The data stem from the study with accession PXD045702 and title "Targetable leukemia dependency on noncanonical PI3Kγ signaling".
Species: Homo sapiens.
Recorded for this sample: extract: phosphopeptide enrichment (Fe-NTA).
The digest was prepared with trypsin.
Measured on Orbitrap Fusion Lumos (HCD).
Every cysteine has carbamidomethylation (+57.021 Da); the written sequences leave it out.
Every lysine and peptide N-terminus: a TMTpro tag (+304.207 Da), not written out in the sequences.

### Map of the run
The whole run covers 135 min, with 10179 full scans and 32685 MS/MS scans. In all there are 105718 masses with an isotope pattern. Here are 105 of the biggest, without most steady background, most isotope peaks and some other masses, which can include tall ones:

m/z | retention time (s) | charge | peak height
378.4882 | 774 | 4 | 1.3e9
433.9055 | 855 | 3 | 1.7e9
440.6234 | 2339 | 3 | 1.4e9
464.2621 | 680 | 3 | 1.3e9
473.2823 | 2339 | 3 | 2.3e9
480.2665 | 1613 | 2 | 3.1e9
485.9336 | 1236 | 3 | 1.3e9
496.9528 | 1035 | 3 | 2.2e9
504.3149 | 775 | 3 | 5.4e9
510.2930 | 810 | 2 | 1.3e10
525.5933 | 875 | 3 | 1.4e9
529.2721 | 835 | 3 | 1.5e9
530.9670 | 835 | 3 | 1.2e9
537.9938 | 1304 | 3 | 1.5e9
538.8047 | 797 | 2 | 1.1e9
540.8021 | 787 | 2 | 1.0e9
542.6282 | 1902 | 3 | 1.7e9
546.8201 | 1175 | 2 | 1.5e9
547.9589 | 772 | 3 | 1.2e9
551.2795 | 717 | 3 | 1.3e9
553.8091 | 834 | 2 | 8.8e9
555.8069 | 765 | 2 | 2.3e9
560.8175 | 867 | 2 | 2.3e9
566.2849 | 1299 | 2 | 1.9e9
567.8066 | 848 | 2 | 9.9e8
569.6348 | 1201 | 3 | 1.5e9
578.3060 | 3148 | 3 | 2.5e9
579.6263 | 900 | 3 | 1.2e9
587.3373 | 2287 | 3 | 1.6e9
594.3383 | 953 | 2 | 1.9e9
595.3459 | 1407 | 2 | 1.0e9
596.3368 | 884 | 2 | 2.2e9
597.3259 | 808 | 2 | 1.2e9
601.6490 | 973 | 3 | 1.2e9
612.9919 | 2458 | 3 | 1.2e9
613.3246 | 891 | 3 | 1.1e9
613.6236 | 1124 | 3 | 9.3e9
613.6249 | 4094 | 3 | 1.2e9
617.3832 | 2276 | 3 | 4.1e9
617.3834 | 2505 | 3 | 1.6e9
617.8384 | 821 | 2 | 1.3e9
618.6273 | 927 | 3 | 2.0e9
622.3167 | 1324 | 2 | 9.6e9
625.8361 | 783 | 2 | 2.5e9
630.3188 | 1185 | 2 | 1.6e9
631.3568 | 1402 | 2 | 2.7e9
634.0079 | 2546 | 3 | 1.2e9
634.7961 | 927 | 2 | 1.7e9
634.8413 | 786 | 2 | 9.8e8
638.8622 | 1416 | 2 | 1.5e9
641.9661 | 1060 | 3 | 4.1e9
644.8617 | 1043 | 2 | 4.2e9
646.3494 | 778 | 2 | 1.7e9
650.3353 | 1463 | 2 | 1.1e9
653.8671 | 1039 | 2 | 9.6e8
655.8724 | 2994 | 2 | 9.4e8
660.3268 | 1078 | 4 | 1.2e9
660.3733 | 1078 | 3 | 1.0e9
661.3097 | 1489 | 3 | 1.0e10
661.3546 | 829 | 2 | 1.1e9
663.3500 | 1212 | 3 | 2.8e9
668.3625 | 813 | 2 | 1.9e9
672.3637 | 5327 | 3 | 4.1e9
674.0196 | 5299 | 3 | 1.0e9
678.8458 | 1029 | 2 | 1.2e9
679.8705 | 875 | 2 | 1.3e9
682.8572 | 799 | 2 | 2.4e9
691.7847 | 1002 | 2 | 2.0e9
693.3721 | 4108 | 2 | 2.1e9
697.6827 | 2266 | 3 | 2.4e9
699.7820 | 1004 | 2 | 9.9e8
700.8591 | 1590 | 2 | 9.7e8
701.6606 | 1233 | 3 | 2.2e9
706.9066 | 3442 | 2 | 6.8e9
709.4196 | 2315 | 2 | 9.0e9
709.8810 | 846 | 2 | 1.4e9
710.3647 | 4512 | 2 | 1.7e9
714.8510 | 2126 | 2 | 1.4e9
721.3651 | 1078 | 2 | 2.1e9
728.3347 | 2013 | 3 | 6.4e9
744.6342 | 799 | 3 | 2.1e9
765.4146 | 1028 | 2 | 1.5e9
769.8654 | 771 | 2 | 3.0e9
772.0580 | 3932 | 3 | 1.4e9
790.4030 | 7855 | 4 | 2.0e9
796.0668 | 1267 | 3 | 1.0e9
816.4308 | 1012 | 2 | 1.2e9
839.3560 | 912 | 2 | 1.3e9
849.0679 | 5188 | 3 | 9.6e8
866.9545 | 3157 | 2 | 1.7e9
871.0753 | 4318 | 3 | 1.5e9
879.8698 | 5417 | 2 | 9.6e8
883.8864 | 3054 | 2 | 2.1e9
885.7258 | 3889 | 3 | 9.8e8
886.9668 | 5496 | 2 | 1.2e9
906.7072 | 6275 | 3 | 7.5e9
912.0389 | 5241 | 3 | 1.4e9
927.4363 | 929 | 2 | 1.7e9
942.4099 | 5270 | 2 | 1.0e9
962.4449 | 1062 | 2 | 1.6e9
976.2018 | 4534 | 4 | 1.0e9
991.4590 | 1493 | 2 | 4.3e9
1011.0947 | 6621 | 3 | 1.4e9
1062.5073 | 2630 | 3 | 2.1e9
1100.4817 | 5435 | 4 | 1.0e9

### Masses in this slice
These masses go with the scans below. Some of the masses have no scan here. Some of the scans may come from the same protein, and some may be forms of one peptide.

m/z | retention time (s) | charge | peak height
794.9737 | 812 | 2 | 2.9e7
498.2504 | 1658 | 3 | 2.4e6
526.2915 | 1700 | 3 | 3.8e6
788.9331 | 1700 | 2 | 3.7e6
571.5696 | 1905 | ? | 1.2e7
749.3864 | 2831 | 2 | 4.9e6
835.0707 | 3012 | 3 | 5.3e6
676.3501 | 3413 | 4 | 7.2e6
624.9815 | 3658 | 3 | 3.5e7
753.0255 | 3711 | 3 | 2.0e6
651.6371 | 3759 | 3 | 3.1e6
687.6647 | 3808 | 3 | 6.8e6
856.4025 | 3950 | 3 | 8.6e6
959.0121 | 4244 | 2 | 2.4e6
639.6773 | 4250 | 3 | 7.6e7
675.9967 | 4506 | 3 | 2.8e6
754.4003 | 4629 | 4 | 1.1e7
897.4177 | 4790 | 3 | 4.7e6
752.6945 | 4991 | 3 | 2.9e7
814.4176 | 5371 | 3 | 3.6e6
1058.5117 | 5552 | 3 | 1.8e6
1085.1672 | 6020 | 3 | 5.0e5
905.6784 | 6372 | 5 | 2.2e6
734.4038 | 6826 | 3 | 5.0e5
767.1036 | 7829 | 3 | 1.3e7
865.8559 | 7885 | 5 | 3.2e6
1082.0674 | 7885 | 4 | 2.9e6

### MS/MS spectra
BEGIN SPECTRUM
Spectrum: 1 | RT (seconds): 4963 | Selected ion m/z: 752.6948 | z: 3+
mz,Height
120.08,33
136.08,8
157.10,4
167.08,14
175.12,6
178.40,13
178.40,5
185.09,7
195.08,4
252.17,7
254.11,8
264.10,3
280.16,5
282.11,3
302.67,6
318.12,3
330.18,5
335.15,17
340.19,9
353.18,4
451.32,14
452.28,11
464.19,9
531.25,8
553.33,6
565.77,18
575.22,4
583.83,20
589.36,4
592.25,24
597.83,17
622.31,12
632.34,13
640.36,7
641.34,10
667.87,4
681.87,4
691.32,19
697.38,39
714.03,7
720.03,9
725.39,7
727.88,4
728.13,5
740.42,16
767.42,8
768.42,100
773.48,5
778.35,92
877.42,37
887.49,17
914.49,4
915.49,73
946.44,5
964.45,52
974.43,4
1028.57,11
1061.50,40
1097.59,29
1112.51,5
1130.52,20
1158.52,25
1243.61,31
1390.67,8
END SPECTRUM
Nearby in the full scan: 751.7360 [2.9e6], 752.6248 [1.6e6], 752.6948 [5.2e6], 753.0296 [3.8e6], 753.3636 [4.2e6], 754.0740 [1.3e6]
ID: FTSGAFLS[Phospho]PSVSVQECR
Confidence: 0.99
From: Nuclear pore complex protein Nup98-Nup96 (NUP98, P52948)
Marked peaks: [(768.42, "b_5"), (778.35, "y_6"), (915.49, "b_6"), (964.45, "y_8"), (1061.50, "y_9"), (697.38, "b_4"), (877.42, "y_7"), (120.08, "F immonium"), (1243.61, "y_11-H3PO4"), (1097.59, "b_8-H3PO4"), (592.25, "y_4"), (1130.52, "y_10-H3PO4"), (691.32, "y_5"), (565.77, "y_10-H3PO4^2+"), (887.49, "a_6"), (335.15, "y_2"), (740.42, "a_5"), (167.08, "PS-H2O internal"), (622.31, "y_11-H3PO4^2+"), (452.28, "b_1"), (1028.57, "b_7"), (720.03, "precursor-H3PO4^3+"), (464.19, "y_3"), (1390.67, "y_12-H3PO4"), (531.25, "y_9^2+"), (185.09, "PS internal"), (640.36, "b_3"), (553.33, "b_2"), (175.12, "y_1"), (946.44, "y_8-H2O"), (157.10, "PS-CO internal"), (575.22, "y_4-NH3"), (318.12, "y_2-NH3")]

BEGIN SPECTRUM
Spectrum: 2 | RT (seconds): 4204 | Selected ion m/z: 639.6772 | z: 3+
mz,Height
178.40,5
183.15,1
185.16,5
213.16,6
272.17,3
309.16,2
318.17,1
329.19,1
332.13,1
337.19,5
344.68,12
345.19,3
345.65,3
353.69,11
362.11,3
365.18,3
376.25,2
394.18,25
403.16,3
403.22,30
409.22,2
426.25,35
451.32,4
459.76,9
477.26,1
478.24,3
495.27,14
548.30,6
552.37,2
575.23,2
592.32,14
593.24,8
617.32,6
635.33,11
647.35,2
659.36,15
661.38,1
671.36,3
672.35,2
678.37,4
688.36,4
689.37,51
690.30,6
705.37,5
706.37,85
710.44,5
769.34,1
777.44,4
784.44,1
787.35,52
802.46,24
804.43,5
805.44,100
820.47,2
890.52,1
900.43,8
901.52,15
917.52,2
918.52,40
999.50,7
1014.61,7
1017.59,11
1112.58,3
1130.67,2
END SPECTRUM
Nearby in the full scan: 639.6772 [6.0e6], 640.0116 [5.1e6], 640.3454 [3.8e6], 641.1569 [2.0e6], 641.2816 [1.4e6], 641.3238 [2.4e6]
ID: AGDSAVLVLPPS[Phospho]PGPR
Confidence: 0.99
From: PDZ and LIM domain protein 2 (PDLIM2, Q96JY6)
Marked peaks: [(805.44, "b_6"), (706.37, "b_5"), (787.35, "y_7"), (689.37, "y_7-H3PO4"), (918.52, "b_7"), (426.25, "y_4"), (394.18, "y_7^2+"), (802.46, "y_8-H3PO4"), (901.52, "y_9-H3PO4"), (592.32, "y_6-H3PO4"), (495.27, "y_5-H3PO4"), (1017.59, "b_8"), (635.33, "b_4"), (593.24, "y_5"), (900.43, "y_8"), (1014.61, "y_10-H3PO4"), (999.50, "y_9"), (548.30, "b_3"), (617.32, "b_4-H2O"), (690.30, "y_6"), (213.16, "VL internal"), (185.16, "VL-CO internal"), (777.44, "a_6"), (678.37, "a_5"), (688.36, "b_5-H2O"), (362.11, "PPS[Phospho] internal"), (345.19, "y_7-H3PO4^2+"), (1112.58, "y_10"), (272.17, "y_2"), (345.65, "y_6^2+"), (376.25, "b_1"), (1130.67, "b_9"), (575.23, "y_5-H2O"), (409.22, "y_4-NH3"), (769.34, "y_7-H2O"), (329.19, "y_3"), (890.52, "a_7")]

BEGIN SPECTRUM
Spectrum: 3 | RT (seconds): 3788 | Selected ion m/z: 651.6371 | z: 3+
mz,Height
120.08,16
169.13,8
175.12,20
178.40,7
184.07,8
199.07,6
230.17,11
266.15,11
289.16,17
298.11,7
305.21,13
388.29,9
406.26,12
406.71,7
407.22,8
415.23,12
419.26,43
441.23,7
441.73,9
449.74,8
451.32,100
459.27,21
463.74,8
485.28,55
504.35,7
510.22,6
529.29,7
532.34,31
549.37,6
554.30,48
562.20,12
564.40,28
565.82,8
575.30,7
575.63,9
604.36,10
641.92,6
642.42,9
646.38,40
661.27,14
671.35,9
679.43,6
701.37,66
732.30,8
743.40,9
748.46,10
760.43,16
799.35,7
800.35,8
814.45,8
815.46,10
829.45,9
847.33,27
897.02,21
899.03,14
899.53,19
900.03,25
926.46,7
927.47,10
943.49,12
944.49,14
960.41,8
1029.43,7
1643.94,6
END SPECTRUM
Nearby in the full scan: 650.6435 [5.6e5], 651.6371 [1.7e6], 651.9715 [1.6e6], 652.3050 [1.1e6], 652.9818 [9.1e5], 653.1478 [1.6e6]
ID: NLNNS[Phospho]NLFS[Phospho]PVNR
Confidence: 0.99
From: Nuclear pore complex protein Nup98-Nup96 (NUP98, P52948)
Marked peaks: [(701.37, "y_6-H3PO4"), (485.28, "y_4"), (554.30, "y_5-H3PO4"), (419.26, "b_1"), (646.38, "b_3"), (532.34, "b_2"), (175.12, "y_1"), (289.16, "y_2"), (120.08, "F immonium"), (760.43, "b_4"), (944.49, "b_6-H3PO4 isotope"), (305.21, "intact tag"), (943.49, "b_6-H3PO4"), (829.45, "b_5-H3PO4"), (743.40, "b_4-NH3"), (814.45, "y_7-H3PO4"), (504.35, "a_2"), (799.35, "y_6")]

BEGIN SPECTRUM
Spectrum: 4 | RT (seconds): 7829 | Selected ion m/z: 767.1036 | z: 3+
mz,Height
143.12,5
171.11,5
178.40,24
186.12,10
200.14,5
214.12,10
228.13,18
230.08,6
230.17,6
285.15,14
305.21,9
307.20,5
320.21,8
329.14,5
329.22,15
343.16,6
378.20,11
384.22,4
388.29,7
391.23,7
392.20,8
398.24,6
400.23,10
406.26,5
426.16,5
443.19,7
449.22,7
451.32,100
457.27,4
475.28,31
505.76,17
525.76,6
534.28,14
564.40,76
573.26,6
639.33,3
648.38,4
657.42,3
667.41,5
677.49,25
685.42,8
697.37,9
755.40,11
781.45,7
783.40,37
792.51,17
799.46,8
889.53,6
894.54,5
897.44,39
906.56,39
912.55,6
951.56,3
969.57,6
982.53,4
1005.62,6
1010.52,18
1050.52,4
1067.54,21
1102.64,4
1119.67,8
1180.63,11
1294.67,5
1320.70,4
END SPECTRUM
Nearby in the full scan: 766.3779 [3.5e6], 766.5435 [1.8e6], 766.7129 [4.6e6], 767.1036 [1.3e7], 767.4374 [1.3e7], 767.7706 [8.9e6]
ID: TS[Phospho]PINLGLNVNDLLK
Confidence: 0.99
From: Protein Tob1 (TOB1, P50616)
Marked peaks: [(451.32, "y_1"), (564.40, "y_2"), (897.44, "b_5"), (906.56, "y_5"), (783.40, "b_4"), (475.28, "b_2-H3PO4"), (677.49, "y_3"), (1067.54, "b_7"), (228.13, "IN internal"), (1010.52, "b_6"), (792.51, "y_4"), (285.15, "NLG internal"), (755.40, "a_4"), (1180.63, "b_8"), (214.12, "NV internal"), (186.12, "NV-CO internal"), (305.21, "intact tag"), (1119.67, "y_7"), (685.42, "b_4-H3PO4"), (799.46, "b_5-H3PO4"), (443.19, "NVND internal"), (343.16, "NDL internal"), (1005.62, "y_6"), (573.26, "b_2"), (230.08, "ND internal"), (912.55, "b_6-H3PO4"), (889.53, "y_5-NH3"), (398.24, "INLG internal"), (969.57, "b_7-H3PO4"), (329.14, "VND internal"), (171.11, "LG internal"), (143.12, "LG-CO internal"), (406.26, "b_1"), (200.14, "IN-CO internal"), (1294.67, "b_9"), (1050.52, "b_7-NH3"), (384.22, "GLNV internal"), (982.53, "a_6"), (1102.64, "y_7-NH3")]

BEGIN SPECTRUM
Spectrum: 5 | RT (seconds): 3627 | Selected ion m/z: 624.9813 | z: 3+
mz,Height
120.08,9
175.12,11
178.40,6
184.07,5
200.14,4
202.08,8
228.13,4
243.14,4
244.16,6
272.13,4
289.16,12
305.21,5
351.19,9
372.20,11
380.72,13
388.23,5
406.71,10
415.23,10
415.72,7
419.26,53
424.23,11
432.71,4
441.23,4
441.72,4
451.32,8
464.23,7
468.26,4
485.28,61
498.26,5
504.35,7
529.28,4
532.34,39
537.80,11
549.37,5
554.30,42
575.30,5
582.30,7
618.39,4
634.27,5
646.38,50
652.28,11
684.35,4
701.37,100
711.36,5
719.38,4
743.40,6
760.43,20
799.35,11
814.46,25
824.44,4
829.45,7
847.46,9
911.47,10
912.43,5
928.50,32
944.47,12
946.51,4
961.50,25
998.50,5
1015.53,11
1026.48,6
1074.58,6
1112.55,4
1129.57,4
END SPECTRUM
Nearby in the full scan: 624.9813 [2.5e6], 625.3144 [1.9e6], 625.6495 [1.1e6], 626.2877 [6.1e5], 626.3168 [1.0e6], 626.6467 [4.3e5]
Against scan 3, the neutral mass is about 79.97 Da lighter. Shared peaks include scan 3's b_1, b_2, b_3, b_4, y_1, y_2, y_4 and y_6.
ID: NLNNSNLFS[Phospho]PVNR
Confidence: 0.99
From: Nuclear pore complex protein Nup98-Nup96 (NUP98, P52948)
Marked peaks: [(701.37, "y_6-H3PO4"), (485.28, "y_4"), (419.26, "b_1"), (646.38, "b_3"), (554.30, "y_5-H3PO4"), (532.34, "b_2"), (928.50, "y_8-H3PO4"), (961.50, "b_6"), (814.46, "y_7-H3PO4"), (760.43, "b_4"), (289.16, "y_2"), (944.47, "b_6-NH3"), (799.35, "y_6"), (1015.53, "y_9-H3PO4"), (652.28, "y_5"), (175.12, "y_1"), (120.08, "F immonium"), (351.19, "y_6-H3PO4^2+"), (847.46, "b_5"), (202.08, "NS internal"), (829.45, "b_5-H2O"), (504.35, "a_2"), (1026.48, "y_8"), (1074.58, "b_7"), (743.40, "b_4-NH3"), (912.43, "y_7"), (305.21, "intact tag"), (184.07, "NS-H2O internal"), (388.23, "y_3"), (634.27, "y_5-H2O"), (618.39, "a_3"), (1129.57, "y_10-H3PO4"), (200.14, "LN-CO internal"), (243.14, "y_4^2+"), (272.13, "y_2-NH3"), (468.26, "y_4-NH3"), (228.13, "LN internal")]

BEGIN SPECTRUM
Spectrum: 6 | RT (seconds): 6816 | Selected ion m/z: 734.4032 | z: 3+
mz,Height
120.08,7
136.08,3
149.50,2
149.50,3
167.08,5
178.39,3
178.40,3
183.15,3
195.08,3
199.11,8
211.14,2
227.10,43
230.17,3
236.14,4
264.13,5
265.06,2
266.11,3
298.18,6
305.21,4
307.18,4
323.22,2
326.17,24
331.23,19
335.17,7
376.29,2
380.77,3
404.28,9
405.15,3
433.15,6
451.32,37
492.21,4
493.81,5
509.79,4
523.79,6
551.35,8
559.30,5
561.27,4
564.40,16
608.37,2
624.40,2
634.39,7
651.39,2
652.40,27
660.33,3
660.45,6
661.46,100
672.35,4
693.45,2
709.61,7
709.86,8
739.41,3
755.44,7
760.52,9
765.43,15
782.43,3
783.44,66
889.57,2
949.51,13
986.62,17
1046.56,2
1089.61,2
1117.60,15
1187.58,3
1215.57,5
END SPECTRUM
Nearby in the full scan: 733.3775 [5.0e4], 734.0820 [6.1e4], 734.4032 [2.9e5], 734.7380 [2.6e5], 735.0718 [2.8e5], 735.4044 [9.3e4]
ID: VFTMPS[Phospho]PAPEVPLK
Confidence: 0.99
From: Nuclear pore complex protein Nup98-Nup96 (NUP98, P52948)
Marked peaks: [(661.46, "y_3"), (783.44, "b_4"), (227.10, "PE internal"), (451.32, "y_1"), (652.40, "b_3"), (326.17, "PEV internal"), (331.23, "y_3^2+"), (986.62, "y_6"), (564.40, "y_2"), (1117.60, "b_8-H3PO4"), (765.43, "b_4-H2O"), (949.51, "b_6-H3PO4"), (404.28, "b_1"), (760.52, "y_4"), (551.35, "b_2"), (199.11, "PE-CO internal"), (634.39, "b_3-H2O"), (755.44, "a_4"), (120.08, "F immonium"), (433.15, "PS[Phospho]PA internal"), (493.81, "y_6^2+"), (1215.57, "b_8"), (305.21, "intact tag"), (380.77, "y_4^2+"), (183.15, "PL-CO internal"), (1187.58, "a_8"), (265.06, "PS[Phospho] internal"), (889.57, "y_5"), (376.29, "a_1"), (211.14, "PL internal"), (1046.56, "b_7-H3PO4"), (624.40, "a_3")]

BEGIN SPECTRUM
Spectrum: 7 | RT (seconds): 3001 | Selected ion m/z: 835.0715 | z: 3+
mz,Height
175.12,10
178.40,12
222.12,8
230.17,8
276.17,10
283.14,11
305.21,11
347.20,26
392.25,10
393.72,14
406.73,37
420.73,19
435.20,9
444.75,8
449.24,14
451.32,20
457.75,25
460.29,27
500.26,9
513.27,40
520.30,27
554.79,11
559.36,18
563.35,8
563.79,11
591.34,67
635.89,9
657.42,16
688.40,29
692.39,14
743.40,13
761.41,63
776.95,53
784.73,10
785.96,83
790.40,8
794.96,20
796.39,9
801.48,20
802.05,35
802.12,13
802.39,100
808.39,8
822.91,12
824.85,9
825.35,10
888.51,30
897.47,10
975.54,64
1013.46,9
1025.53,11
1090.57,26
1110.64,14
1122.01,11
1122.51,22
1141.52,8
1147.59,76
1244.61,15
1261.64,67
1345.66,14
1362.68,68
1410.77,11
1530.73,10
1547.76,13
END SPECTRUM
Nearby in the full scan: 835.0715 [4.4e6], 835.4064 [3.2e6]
ID: SQATS[Phospho]PGQTNGDSSLEVLATR
Confidence: 0.99
From: PDZ and LIM domain protein 2 (PDLIM2, Q96JY6)
Marked peaks: [(1147.59, "y_11"), (1362.68, "y_13"), (1261.64, "y_12"), (591.34, "b_3"), (975.54, "y_9"), (761.41, "b_5-H3PO4"), (888.51, "y_8"), (688.40, "y_6"), (520.30, "b_2"), (460.29, "y_4"), (347.20, "y_3"), (1090.57, "y_10"), (801.48, "y_7"), (559.36, "y_5"), (1244.61, "y_12-NH3"), (1345.66, "y_13-NH3"), (692.39, "b_4"), (1547.76, "y_15"), (822.91, "y_16^2+"), (305.21, "intact tag"), (283.14, "PGQ internal"), (1530.73, "y_15-NH3"), (276.17, "y_2"), (175.12, "y_1"), (392.25, "b_1"), (1013.46, "b_7"), (563.35, "a_3"), (1141.52, "b_8")]

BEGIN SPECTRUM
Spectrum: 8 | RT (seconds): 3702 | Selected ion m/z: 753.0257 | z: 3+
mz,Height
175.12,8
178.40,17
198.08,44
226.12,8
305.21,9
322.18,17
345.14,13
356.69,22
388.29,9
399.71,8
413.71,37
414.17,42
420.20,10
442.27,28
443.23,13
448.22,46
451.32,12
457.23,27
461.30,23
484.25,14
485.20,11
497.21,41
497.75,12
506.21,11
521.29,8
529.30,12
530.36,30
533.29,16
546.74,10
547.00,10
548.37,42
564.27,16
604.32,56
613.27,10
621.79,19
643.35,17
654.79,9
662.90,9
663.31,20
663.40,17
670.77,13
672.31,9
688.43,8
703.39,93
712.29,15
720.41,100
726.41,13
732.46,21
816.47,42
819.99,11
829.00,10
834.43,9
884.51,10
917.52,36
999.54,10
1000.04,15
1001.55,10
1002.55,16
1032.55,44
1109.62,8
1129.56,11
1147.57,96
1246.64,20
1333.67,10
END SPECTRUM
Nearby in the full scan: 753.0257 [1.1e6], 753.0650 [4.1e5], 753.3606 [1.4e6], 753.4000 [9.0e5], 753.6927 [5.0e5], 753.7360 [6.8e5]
ID: HSNS[Phospho]NSVDDTIVALNMR
Confidence: 0.99
From: Nuclear pore complex protein Nup98-Nup96 (NUP98, P52948)
Marked peaks: [(1147.57, "y_10"), (703.39, "y_6"), (604.32, "y_5"), (1032.55, "y_9"), (816.47, "y_7"), (497.21, "b_6-H2O^2+"), (413.71, "b_5-H3PO4^2+"), (917.52, "y_8"), (442.27, "b_1"), (457.23, "b_6-H3PO4^2+"), (356.69, "b_4-H3PO4^2+"), (1246.64, "y_11"), (621.79, "b_9-H3PO4^2+"), (322.18, "b_3^2+"), (643.35, "b_3"), (533.29, "y_4"), (564.27, "b_8-H3PO4^2+"), (712.29, "b_10-H2O^2+"), (670.77, "b_9^2+"), (529.30, "b_2"), (506.21, "b_6^2+"), (1129.56, "y_10-H2O"), (546.74, "b_7-H2O^2+"), (613.27, "b_8^2+"), (420.20, "y_3"), (1333.67, "y_12"), (305.21, "intact tag"), (672.31, "b_10-H3PO4^2+"), (175.12, "y_1")]

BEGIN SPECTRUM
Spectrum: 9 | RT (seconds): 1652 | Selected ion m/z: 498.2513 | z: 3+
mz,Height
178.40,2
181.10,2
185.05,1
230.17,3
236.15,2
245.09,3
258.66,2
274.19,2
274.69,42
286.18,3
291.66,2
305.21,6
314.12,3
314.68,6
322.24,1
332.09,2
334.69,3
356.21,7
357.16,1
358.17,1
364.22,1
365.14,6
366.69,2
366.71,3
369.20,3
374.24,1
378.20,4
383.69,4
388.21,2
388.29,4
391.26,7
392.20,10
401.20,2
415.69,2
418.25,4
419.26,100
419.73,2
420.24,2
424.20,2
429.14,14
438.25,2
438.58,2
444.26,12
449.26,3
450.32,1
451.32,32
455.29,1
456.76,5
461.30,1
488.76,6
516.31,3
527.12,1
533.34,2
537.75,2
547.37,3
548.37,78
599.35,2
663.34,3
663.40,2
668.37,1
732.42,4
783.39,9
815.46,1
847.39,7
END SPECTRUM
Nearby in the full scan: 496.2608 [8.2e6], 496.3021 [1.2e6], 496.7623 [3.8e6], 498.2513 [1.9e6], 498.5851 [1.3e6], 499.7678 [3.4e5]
ID: NPM[Oxidation]S[Phospho]DPK
Confidence: 0.99
From: Nuclear pore complex protein Nup98-Nup96 (NUP98, P52948)
Marked peaks: [(419.26, "b_1"), (548.37, "y_2"), (274.69, "y_2^2+"), (451.32, "y_1"), (847.39, "b_5-H3PO4"), (391.26, "a_1"), (305.21, "intact tag"), (488.76, "y_6-H3PO4^2+"), (732.42, "y_4-H3PO4"), (516.31, "b_2"), (245.09, "PM[Oxidation] internal"), (663.34, "b_3"), (366.71, "y_4-H3PO4^2+"), (599.35, "b_3-CH4SO"), (663.40, "y_3"), (537.75, "y_6^2+"), (527.12, "PM[Oxidation]S[Phospho]D internal")]

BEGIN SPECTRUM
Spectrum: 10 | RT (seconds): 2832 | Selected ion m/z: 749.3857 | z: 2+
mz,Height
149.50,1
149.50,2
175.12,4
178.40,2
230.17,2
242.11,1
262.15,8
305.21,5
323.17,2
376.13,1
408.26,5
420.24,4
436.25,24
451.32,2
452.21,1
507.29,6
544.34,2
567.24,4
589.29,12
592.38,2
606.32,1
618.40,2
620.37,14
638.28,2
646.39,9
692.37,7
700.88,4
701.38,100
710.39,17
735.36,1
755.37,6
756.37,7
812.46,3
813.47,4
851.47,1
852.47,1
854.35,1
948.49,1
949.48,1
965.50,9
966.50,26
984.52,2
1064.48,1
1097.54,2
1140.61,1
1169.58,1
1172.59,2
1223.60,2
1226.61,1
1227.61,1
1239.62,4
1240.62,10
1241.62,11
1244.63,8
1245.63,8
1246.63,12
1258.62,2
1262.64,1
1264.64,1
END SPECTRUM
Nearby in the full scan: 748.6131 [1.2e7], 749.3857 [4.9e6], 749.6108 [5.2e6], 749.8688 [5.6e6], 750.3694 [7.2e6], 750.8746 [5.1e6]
ID: no reliable match

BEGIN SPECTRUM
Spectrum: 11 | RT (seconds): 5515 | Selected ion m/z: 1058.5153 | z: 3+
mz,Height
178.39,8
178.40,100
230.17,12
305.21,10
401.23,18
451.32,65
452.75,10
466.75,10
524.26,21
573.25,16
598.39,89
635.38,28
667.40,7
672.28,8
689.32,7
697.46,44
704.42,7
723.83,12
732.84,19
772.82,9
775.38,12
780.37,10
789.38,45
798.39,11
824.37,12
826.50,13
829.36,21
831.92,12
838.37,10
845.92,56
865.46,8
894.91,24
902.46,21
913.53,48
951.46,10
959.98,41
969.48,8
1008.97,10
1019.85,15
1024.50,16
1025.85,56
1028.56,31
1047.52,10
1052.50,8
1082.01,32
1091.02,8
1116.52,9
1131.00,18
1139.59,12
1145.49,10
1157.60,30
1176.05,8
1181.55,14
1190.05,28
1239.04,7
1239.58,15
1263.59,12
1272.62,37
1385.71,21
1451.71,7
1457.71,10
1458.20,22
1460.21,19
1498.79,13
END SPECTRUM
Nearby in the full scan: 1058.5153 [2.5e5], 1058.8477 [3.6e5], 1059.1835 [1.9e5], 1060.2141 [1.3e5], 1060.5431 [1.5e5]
ID: SSRPS[Phospho]MDSEGGSLLLDEDSEVFK
Confidence: 0.90
Other candidates: S[Phospho]SRPSMDSEGGSLLLDEDSEVFK (prob. 0.05)
From: PDZ and LIM domain protein 2 (PDLIM2, Q96JY6)
Marked peaks (top candidate): [(598.39, "y_2"), (451.32, "y_1"), (1025.85, "precursor-H3PO4^3+"), (845.92, "b_14-H3PO4^2+"), (913.53, "y_5"), (789.38, "b_13-H3PO4^2+"), (697.46, "y_3"), (959.98, "b_16-H3PO4^2+"), (1272.62, "y_8"), (1082.01, "b_18-H3PO4^2+"), (1028.56, "y_6"), (1157.60, "y_7"), (635.38, "b_3"), (1190.05, "b_20-H3PO4^2+"), (894.91, "b_14^2+"), (524.26, "b_7-H3PO4^2+"), (902.46, "b_15-H3PO4^2+"), (1385.71, "y_9"), (829.36, "b_13-H2O^2+"), (732.84, "b_12-H3PO4^2+"), (401.23, "b_5-H3PO4^2+"), (1131.00, "b_18^2+"), (573.25, "b_7^2+"), (1024.50, "b_17-H3PO4^2+"), (1239.58, "b_21-H3PO4^2+"), (1498.79, "y_10"), (826.50, "y_4"), (1139.59, "y_7-H2O"), (1263.59, "b_9-H3PO4"), (1145.49, "b_7"), (951.46, "b_15^2+"), (466.75, "b_6-H3PO4^2+"), (1047.52, "b_7-H3PO4"), (838.37, "b_13^2+"), (1008.97, "b_16^2+"), (305.21, "intact tag"), (772.82, "b_12-H2O^2+"), (672.28, "b_9-H2O^2+"), (1052.50, "precursor-H2O^3+"), (1239.04, "b_20^2+"), (689.32, "b_11-H3PO4^2+")]

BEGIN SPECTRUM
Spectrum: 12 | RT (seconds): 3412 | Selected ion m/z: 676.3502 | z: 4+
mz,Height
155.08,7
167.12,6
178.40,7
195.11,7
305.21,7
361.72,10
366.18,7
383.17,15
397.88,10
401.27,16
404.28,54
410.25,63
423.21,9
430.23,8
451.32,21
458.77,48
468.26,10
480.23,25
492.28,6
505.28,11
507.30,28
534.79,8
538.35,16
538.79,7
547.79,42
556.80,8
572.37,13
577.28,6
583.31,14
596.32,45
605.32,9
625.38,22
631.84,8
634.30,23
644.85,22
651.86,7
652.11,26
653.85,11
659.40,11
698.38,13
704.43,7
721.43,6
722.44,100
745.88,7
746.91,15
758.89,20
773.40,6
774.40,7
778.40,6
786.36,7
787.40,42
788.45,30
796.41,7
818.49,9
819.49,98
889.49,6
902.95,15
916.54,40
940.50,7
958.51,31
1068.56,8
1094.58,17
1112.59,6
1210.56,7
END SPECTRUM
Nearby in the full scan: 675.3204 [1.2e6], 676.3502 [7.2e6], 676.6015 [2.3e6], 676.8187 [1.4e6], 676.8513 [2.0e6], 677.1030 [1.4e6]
ID: VPASETS[Phospho]PGPPPMGPPPPSSK
Confidence: 0.98
From: Steroid receptor RNA activator 1 (SRA1, Q9HD15)
Marked peaks: [(722.44, "y_4"), (819.49, "y_5"), (410.25, "y_5^2+"), (404.28, "b_1"), (458.77, "y_6^2+"), (916.54, "y_6"), (958.51, "b_7-H3PO4"), (788.45, "b_5"), (507.30, "y_7^2+"), (480.23, "PPPMG internal"), (625.38, "y_3"), (451.32, "y_1"), (538.35, "y_2"), (746.91, "y_12^2+"), (383.17, "PPMG internal"), (698.38, "y_11^2+"), (572.37, "b_3"), (659.40, "b_4"), (361.72, "y_4^2+"), (423.21, "PPPM internal"), (651.86, "precursor-H3PO4^4+"), (195.11, "PP internal"), (305.21, "intact tag"), (1210.56, "b_9"), (155.08, "PG internal"), (704.43, "y_4-H2O"), (1112.59, "b_9-H3PO4"), (889.49, "b_6"), (167.12, "PP-CO internal"), (577.28, "PGPPPM internal")]

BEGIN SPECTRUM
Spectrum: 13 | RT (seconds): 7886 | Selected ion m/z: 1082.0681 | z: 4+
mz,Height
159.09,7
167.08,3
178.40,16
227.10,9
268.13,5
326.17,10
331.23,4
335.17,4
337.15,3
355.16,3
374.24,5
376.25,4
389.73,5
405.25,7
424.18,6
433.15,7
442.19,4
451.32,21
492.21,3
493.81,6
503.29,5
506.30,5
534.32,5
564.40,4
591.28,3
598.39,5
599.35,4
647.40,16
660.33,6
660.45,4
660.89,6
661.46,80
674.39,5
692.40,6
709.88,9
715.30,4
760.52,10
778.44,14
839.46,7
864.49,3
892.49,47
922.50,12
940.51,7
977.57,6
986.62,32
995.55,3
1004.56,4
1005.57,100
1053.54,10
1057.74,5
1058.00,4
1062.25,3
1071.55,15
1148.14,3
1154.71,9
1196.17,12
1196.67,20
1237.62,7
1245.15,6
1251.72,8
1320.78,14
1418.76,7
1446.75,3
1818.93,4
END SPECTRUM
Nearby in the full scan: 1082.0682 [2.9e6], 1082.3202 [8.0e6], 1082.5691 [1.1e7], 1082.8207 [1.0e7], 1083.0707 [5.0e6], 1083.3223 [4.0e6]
Against scan 6, the neutral mass is about 2124.06 Da heavier. The peaks in common include scan 6's y_1, y_2, y_3, y_3^2+, y_4, y_6 and y_6^2+.
ID: AASLMNIPSTSSWSVPPPLTSVFTMPS[Phospho]PAPEVPLK
Confidence: 0.90
From: Nuclear pore complex protein Nup98-Nup96 (NUP98, P52948)
Marked peaks: [(1005.57, "b_7"), (661.46, "y_3"), (892.49, "b_6"), (986.62, "y_6"), (451.32, "y_1"), (1196.67, "y_20-H3PO4^2+ isotope"), (647.40, "b_4"), (1320.78, "y_10-H3PO4"), (778.44, "b_5"), (1196.17, "y_20-H3PO4^2+"), (760.52, "y_4"), (326.17, "PEV internal"), (1154.71, "y_8"), (227.10, "PE internal"), (709.88, "y_10^2+"), (159.09, "W immonium"), (433.15, "PS[Phospho]PA internal"), (405.25, "PPPL internal"), (1418.76, "y_10"), (660.89, "y_10-H3PO4^2+"), (977.57, "a_7"), (493.81, "y_6^2+"), (1245.15, "y_20^2+"), (506.30, "PPPLT internal"), (534.32, "b_3"), (1818.93, "b_15-H2O"), (376.25, "b_1"), (331.23, "y_3^2+"), (564.40, "y_2"), (864.49, "a_6"), (1446.75, "b_12-H2O")]

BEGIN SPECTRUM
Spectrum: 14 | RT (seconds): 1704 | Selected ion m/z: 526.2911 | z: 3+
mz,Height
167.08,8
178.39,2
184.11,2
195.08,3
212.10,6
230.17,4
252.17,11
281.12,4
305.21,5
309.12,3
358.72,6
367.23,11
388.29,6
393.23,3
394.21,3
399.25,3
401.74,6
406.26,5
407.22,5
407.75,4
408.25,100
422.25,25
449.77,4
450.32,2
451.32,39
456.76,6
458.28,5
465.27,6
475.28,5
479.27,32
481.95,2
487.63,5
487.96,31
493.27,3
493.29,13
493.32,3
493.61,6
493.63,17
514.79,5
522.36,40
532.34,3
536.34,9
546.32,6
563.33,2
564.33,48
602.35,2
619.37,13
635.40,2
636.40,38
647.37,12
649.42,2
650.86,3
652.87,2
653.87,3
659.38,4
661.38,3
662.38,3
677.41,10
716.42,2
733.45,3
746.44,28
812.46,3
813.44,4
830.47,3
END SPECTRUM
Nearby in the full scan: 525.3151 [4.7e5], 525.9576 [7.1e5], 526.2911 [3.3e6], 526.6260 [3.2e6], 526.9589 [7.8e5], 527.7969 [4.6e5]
ID: TSALS[Phospho]PNAK
Confidence: 0.99
From: Protein Tob1 (TOB1, P50616)
Marked peaks: [(564.33, "b_3"), (522.36, "y_2"), (451.32, "y_1"), (636.40, "y_3"), (746.44, "b_5-H3PO4"), (493.63, "precursor-H3PO4^3+"), (493.29, "b_2"), (619.37, "y_3-NH3"), (367.23, "y_4^2+"), (677.41, "b_4"), (536.34, "a_3"), (546.32, "b_3-H2O"), (401.74, "y_5-H3PO4^2+"), (358.72, "y_4-NH3^2+"), (212.10, "PN internal"), (406.26, "b_1"), (458.28, "y_6-H3PO4^2+"), (305.21, "intact tag"), (475.28, "b_2-H2O"), (733.45, "y_4"), (184.11, "PN-CO internal"), (716.42, "y_4-NH3"), (649.42, "a_4")]

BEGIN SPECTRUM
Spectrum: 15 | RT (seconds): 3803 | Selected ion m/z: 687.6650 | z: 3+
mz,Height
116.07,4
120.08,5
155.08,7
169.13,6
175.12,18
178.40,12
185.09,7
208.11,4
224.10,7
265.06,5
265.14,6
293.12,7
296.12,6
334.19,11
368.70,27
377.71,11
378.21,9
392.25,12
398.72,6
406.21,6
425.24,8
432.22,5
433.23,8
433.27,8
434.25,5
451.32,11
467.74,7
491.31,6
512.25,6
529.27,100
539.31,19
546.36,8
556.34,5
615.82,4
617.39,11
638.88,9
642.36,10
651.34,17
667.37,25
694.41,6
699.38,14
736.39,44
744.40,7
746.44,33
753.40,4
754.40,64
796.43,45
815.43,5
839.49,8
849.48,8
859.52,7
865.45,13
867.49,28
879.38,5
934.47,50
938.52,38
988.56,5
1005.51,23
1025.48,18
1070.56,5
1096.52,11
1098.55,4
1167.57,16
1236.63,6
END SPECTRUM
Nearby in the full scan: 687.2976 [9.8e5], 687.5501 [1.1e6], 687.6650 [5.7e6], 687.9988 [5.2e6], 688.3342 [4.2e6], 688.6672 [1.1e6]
ID: SFQSLACS[Phospho]PGLPAADR
Confidence: 0.99
From: PDZ and LIM domain protein 2 (PDLIM2, Q96JY6)
Marked peaks: [(529.27, "y_5"), (754.40, "b_4"), (796.43, "y_8"), (736.39, "b_4-H2O"), (938.52, "b_6"), (867.49, "b_5"), (667.37, "b_3"), (539.31, "b_2"), (1025.48, "y_10-H3PO4"), (175.12, "y_1"), (1167.57, "b_8-H3PO4"), (699.38, "y_7"), (865.45, "y_9-H3PO4"), (392.25, "b_1"), (1096.52, "y_11-H3PO4"), (642.36, "y_6"), (849.48, "b_5-H2O"), (433.23, "y_9-H3PO4^2+"), (839.49, "a_5"), (155.08, "PG internal"), (265.14, "y_5^2+"), (512.25, "y_5-NH3"), (398.72, "y_8^2+"), (120.08, "F immonium"), (1070.56, "a_7"), (265.06, "S[Phospho]P internal"), (432.22, "y_4"), (1098.55, "b_7")]

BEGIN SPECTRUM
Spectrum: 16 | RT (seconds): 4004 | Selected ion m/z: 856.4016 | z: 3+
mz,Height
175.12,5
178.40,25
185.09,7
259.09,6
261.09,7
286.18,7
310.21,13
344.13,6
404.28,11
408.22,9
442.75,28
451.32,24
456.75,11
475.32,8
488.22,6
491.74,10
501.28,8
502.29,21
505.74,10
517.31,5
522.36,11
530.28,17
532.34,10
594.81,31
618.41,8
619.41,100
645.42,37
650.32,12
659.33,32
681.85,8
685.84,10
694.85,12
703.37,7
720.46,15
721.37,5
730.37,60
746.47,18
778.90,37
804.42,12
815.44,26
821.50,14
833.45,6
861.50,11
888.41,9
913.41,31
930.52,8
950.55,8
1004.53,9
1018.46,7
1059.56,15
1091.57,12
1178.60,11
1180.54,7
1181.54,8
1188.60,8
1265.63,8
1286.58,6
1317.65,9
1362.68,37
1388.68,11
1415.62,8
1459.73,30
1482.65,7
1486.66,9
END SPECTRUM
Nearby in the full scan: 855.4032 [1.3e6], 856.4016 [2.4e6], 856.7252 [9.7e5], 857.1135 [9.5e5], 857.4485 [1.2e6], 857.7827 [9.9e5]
ID: AGS[Phospho]PFS[Phospho]PPPSSSSLTGEAAISR
Confidence: 0.90
From: PDZ and LIM domain protein 2 (PDLIM2, Q96JY6)
Marked peaks: [(730.37, "y_15^2+"), (778.90, "y_16^2+"), (1362.68, "y_14"), (913.41, "b_6-H3PO4"), (1459.73, "y_15"), (502.29, "b_3-H3PO4"), (804.42, "y_8"), (1091.57, "y_11"), (1178.60, "y_12"), (1004.53, "y_10"), (1265.63, "y_13"), (681.85, "y_14^2+"), (703.37, "y_7"), (175.12, "y_1"), (721.37, "y_15-H2O^2+"), (517.31, "y_5")]

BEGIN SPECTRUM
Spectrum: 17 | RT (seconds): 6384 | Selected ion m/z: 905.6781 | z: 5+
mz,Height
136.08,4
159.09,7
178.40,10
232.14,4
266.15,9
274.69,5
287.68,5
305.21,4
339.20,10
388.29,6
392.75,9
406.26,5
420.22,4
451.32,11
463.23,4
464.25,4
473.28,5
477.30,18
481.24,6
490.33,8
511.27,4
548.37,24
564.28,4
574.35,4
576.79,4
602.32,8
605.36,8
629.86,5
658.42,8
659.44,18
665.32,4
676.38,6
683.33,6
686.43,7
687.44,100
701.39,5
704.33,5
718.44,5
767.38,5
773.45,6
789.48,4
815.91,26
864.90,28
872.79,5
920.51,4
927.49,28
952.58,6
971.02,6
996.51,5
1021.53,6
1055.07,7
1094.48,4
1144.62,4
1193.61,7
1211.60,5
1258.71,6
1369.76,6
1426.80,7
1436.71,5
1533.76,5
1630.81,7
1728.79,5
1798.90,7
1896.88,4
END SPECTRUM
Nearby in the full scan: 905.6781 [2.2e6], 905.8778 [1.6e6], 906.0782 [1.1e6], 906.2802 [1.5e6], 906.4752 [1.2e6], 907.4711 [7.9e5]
ID: TAPLPPASQTTPLQMALN[Deamidated]GKPAPPPQSQS[Phospho]PEVEQLGR selected as M+1
Confidence: 0.80
Other candidates: TAPLPPASQTTPLQMALNGKPAPPPQSQS[Phospho]PEVEQLGR selected as M+2 (prob. 0.05)
From: Nuclear pore complex protein Nup98-Nup96 (NUP98, P52948)
Marked peaks (top candidate): [(687.44, "b_4"), (864.90, "y_15^2+"), (927.49, "y_8"), (815.91, "y_15-H3PO4^2+"), (477.30, "b_2"), (659.44, "a_4"), (339.20, "PLQ internal"), (266.15, "PPA internal"), (490.33, "GK internal"), (658.42, "GKPA internal"), (605.36, "N[Deamidated]GK internal"), (602.32, "y_5"), (1630.81, "y_15-H3PO4"), (1193.61, "y_19^2+"), (952.58, "b_7"), (481.24, "PPASQ internal"), (1369.76, "b_11"), (718.44, "LN[Deamidated]GK internal"), (1728.79, "y_15"), (996.51, "y_9-H3PO4"), (767.38, "y_14-H3PO4^2+"), (1436.71, "y_13-H3PO4"), (473.28, "y_4"), (1211.60, "y_11-H3PO4"), (1533.76, "y_14-H3PO4"), (701.39, "y_6"), (406.26, "b_1"), (232.14, "y_2"), (305.21, "intact tag"), (574.35, "b_3"), (464.25, "y_8^2+"), (420.22, "PPPQ internal"), (1094.48, "y_9"), (1896.88, "y_17"), (1144.62, "y_19-H3PO4^2+")]

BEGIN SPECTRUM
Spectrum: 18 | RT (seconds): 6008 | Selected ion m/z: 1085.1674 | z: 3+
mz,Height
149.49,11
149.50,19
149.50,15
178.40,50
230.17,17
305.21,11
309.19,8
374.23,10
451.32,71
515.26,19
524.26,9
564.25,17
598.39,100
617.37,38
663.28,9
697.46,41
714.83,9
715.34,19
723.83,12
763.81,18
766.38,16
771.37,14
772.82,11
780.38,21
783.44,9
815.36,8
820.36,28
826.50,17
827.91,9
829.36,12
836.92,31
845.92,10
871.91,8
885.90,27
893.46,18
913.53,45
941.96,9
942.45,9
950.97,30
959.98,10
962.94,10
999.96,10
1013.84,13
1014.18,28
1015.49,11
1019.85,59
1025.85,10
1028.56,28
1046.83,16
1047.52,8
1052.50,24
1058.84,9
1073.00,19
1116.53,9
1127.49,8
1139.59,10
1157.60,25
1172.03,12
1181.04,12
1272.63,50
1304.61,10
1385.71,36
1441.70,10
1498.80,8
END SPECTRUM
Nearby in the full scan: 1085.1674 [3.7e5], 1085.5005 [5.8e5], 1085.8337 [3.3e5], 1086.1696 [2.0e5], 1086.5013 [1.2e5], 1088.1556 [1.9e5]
ID: S[Phospho]SRPSMDS[Phospho]EGGSLLLDEDSEVFK
Confidence: 0.35
Other candidates: S[Phospho]SRPSMDSEGGS[Phospho]LLLDEDSEVFK (prob. 0.35); SS[Phospho]RPSMDS[Phospho]EGGSLLLDEDSEVFK (prob. 0.10); S[Phospho]SRPS[Phospho]MDSEGGSLLLDEDSEVFK (prob. 0.10); anything else (prob. 0.10)
From: PDZ and LIM domain protein 2 (PDLIM2, Q96JY6)
Marked peaks (top candidate): [(598.39, "y_2"), (451.32, "y_1"), (1272.63, "y_8"), (913.53, "y_5"), (697.46, "y_3"), (617.37, "b_3-H3PO4"), (1385.71, "y_9"), (1028.56, "y_6"), (885.90, "b_14-H3PO4^2+"), (1157.60, "y_7"), (1052.50, "precursor-H3PO4^3+"), (715.34, "b_3"), (564.25, "b_7-H2O^2+"), (826.50, "y_4"), (829.36, "b_13-H3PO4^2+"), (305.21, "intact tag"), (772.82, "b_12-H3PO4^2+"), (999.96, "b_16-H3PO4^2+"), (1139.59, "y_7-H2O"), (524.26, "b_7-H3PO4^2+"), (942.45, "b_15-H3PO4^2+"), (1047.52, "b_7-H3PO4"), (309.19, "b_3-H3PO4^2+"), (1498.80, "y_10"), (1127.49, "b_7-H2O")]

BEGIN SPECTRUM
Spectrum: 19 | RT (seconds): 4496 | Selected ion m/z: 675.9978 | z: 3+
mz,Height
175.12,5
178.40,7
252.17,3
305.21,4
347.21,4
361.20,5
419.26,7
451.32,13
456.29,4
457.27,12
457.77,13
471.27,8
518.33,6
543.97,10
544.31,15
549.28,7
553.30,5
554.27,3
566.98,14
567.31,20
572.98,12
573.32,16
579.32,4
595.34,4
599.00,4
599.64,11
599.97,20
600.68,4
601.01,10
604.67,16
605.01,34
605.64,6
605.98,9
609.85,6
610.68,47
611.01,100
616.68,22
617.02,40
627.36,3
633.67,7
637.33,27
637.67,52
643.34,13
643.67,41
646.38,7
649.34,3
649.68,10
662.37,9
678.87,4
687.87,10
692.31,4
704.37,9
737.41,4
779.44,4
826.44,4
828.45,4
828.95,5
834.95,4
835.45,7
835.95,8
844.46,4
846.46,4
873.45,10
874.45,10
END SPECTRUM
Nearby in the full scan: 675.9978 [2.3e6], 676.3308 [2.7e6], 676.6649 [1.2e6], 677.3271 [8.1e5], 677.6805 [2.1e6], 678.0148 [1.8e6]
ID: MREPLSSISS[Phospho]VRS[Phospho]I
Confidence: 0.55
Other candidates: MREPLSSIS[Phospho]SVRS[Phospho]I (prob. 0.30); anything else (prob. 0.15)
From: Sphingosine 1-phosphate receptor 4 (S1PR4, O95977)
Marked peaks (top candidate): [(544.31, "b_7-H2O^2+"), (643.34, "precursor-H3PO4^3+"), (457.77, "b_5-H2O^2+ isotope"), (457.27, "b_5-H2O^2+"), (687.87, "b_10-H3PO4^2+"), (704.37, "b_3-NH3"), (609.85, "b_8^2+"), (361.20, "b_3^2+"), (553.30, "b_7^2+"), (456.29, "y_4-H3PO4"), (305.21, "intact tag"), (737.41, "b_11-H3PO4^2+"), (554.27, "y_4")]

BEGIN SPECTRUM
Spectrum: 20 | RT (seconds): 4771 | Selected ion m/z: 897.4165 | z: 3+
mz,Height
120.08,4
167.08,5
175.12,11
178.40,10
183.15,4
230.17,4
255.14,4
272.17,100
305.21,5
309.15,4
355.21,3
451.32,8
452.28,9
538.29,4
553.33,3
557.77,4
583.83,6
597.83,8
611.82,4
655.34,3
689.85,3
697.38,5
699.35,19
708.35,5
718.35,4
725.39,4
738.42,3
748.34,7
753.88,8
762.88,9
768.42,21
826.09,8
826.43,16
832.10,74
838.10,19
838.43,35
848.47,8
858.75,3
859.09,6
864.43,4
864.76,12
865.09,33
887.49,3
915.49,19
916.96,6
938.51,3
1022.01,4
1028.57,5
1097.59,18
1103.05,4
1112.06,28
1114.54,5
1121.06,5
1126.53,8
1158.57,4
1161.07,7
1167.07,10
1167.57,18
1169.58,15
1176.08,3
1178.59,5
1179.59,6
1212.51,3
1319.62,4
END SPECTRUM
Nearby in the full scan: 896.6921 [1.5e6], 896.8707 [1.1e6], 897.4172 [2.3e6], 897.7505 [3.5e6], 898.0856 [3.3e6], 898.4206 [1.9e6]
Compared with scan 1, the neutral mass is about 434.17 Da heavier. Shared peaks include scan 1's b_1, b_2, b_4, b_5, b_6, b_7 and y_1. Moved by the same mass, divided by the ion's charge: that scan's y_6 to 1212.51 (y_9 here), y_9^2+ to 748.34 (y_12^2+ here).
ID: FTSGAFLS[Phospho]PSVSVQECRT[Phospho]PR
Confidence: 0.95
From: Nuclear pore complex protein Nup98-Nup96 (NUP98, P52948)
Marked peaks: [(272.17, "y_2"), (865.09, "precursor-H3PO4^3+ isotope"), (768.42, "b_5"), (915.49, "b_6"), (699.35, "y_12-H3PO4^2+"), (1097.59, "b_8-H3PO4"), (864.76, "precursor-H3PO4^3+"), (175.12, "y_1"), (452.28, "b_1"), (748.34, "y_12^2+"), (697.38, "b_4"), (1114.54, "y_9-H3PO4"), (1028.57, "b_7"), (305.21, "intact tag"), (120.08, "F immonium"), (557.77, "y_9-H3PO4^2+"), (255.14, "y_2-NH3"), (887.49, "a_6"), (1212.51, "y_9"), (553.33, "b_2"), (355.21, "y_3-H3PO4")]

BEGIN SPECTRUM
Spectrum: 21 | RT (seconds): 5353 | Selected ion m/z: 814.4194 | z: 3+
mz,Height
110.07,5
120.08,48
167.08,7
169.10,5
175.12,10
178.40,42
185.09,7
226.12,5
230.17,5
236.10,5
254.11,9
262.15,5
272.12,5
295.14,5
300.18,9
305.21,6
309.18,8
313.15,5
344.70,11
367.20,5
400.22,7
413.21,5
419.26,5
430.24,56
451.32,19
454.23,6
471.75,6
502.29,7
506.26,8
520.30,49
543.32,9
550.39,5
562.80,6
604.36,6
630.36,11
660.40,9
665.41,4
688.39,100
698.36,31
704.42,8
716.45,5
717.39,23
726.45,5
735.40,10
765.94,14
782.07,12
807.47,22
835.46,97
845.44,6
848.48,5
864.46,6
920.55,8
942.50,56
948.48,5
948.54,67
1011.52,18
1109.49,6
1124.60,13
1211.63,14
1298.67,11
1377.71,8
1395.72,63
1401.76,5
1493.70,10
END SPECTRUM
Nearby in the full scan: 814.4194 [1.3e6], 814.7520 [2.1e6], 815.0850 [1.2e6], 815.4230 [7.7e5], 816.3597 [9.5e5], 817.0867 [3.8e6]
ID: GGTPAFLPSSLS[Phospho]PQSSLPASR
Confidence: 0.99
From: PDZ and LIM domain protein 2 (PDLIM2, Q96JY6)
Marked peaks: [(688.39, "b_5"), (835.46, "b_6"), (948.54, "b_7"), (1395.72, "y_14-H3PO4"), (430.24, "y_4"), (942.50, "y_9"), (520.30, "b_3"), (120.08, "F immonium"), (698.36, "y_14-H3PO4^2+"), (717.39, "y_7"), (807.47, "a_6"), (1011.52, "y_10-H3PO4"), (1211.63, "y_12-H3PO4"), (1124.60, "y_11-H3PO4"), (630.36, "y_6"), (1298.67, "y_13-H3PO4"), (175.12, "y_1"), (1493.70, "y_14"), (543.32, "y_5"), (254.11, "PSS-H2O internal"), (660.40, "a_5"), (920.55, "a_7"), (506.26, "y_10-H3PO4^2+"), (185.09, "PS internal"), (502.29, "b_3-H2O"), (167.08, "PS-H2O internal"), (845.44, "y_8"), (471.75, "y_9^2+"), (1109.49, "y_10"), (305.21, "intact tag"), (562.80, "y_11-H3PO4^2+"), (419.26, "b_2"), (413.21, "y_4-NH3"), (1401.76, "b_12-H3PO4"), (272.12, "PSS internal"), (226.12, "PQ internal"), (313.15, "PQS internal"), (262.15, "y_2"), (169.10, "PA internal"), (295.14, "PQS-H2O internal")]

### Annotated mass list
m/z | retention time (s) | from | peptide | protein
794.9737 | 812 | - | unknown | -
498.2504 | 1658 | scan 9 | NPM[Oxidation]S[Phospho]DPK | NUP98
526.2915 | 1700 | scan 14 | TSALS[Phospho]PNAK | TOB1
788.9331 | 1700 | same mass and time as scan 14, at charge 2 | TSALS[Phospho]PNAK | TOB1
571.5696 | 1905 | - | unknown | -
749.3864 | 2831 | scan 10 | unknown | -
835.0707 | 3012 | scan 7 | SQATS[Phospho]PGQTNGDSSLEVLATR | PDLIM2
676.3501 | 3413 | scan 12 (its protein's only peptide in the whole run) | VPASETS[Phospho]PGPPPMGPPPPSSK | SRA1 (rests on one peptide)
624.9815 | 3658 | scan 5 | NLNNSNLFS[Phospho]PVNR | NUP98
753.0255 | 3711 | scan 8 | HSNS[Phospho]NSVDDTIVALNMR | NUP98
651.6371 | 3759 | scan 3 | NLNNS[Phospho]NLFS[Phospho]PVNR | NUP98
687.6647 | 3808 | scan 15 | SFQSLACS[Phospho]PGLPAADR | PDLIM2
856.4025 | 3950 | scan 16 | AGS[Phospho]PFS[Phospho]PPPSSSSLTGEAAISR | PDLIM2
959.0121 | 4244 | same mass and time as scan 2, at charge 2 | AGDSAVLVLPPS[Phospho]PGPR | PDLIM2
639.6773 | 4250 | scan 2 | AGDSAVLVLPPS[Phospho]PGPR | PDLIM2
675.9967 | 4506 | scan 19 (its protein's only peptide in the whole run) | MREPLSSISS[Phospho]VRS[Phospho]I (site uncertain) | S1PR4 (rests on one peptide)
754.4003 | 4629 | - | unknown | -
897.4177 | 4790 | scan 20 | FTSGAFLS[Phospho]PSVSVQECRT[Phospho]PR | NUP98
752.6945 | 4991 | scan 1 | FTSGAFLS[Phospho]PSVSVQECR | NUP98
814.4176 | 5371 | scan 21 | GGTPAFLPSSLS[Phospho]PQSSLPASR | PDLIM2
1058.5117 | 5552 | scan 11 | SSRPS[Phospho]MDSEGGSLLLDEDSEVFK (site uncertain) | PDLIM2
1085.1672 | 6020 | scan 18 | S[Phospho]SRPSMDS[Phospho]EGGSLLLDEDSEVFK (site uncertain) | PDLIM2
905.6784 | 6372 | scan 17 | TAPLPPASQTTPLQMALN[Deamidated]GKPAPPPQSQS[Phospho]PEVEQLGR selected as M+1 (uncertain) | NUP98
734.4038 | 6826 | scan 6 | VFTMPS[Phospho]PAPEVPLK | NUP98
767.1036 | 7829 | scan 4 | TS[Phospho]PINLGLNVNDLLK | TOB1
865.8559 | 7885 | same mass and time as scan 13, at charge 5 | AASLMNIPSTSSWSVPPPLTSVFTMPS[Phospho]PAPEVPLK | NUP98
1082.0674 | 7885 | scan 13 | AASLMNIPSTSSWSVPPPLTSVFTMPS[Phospho]PAPEVPLK | NUP98

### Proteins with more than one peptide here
- Scans 1, 3, 5, 6, 8, 9, 13, 17 and 20: 8 peptides of Nuclear pore complex protein Nup98-Nup96 (NUP98, P52948). These scans cover residues 521-527, 604-616, 678-694, 906-942 and 1053-1107 of its 1817 residues.
- Scans 2, 7, 11, 15, 16, 18 and 21: 6 peptides of PDZ and LIM domain protein 2 (PDLIM2, Q96JY6). These scans cover residues 83-103, 132-169, 186-224 and 255-275 of its 352 residues.
- Scans 4 and 14: 2 peptides of Protein Tob1 (TOB1, P50616). These scans cover residues 204-218 and 264-272 of its 345 residues.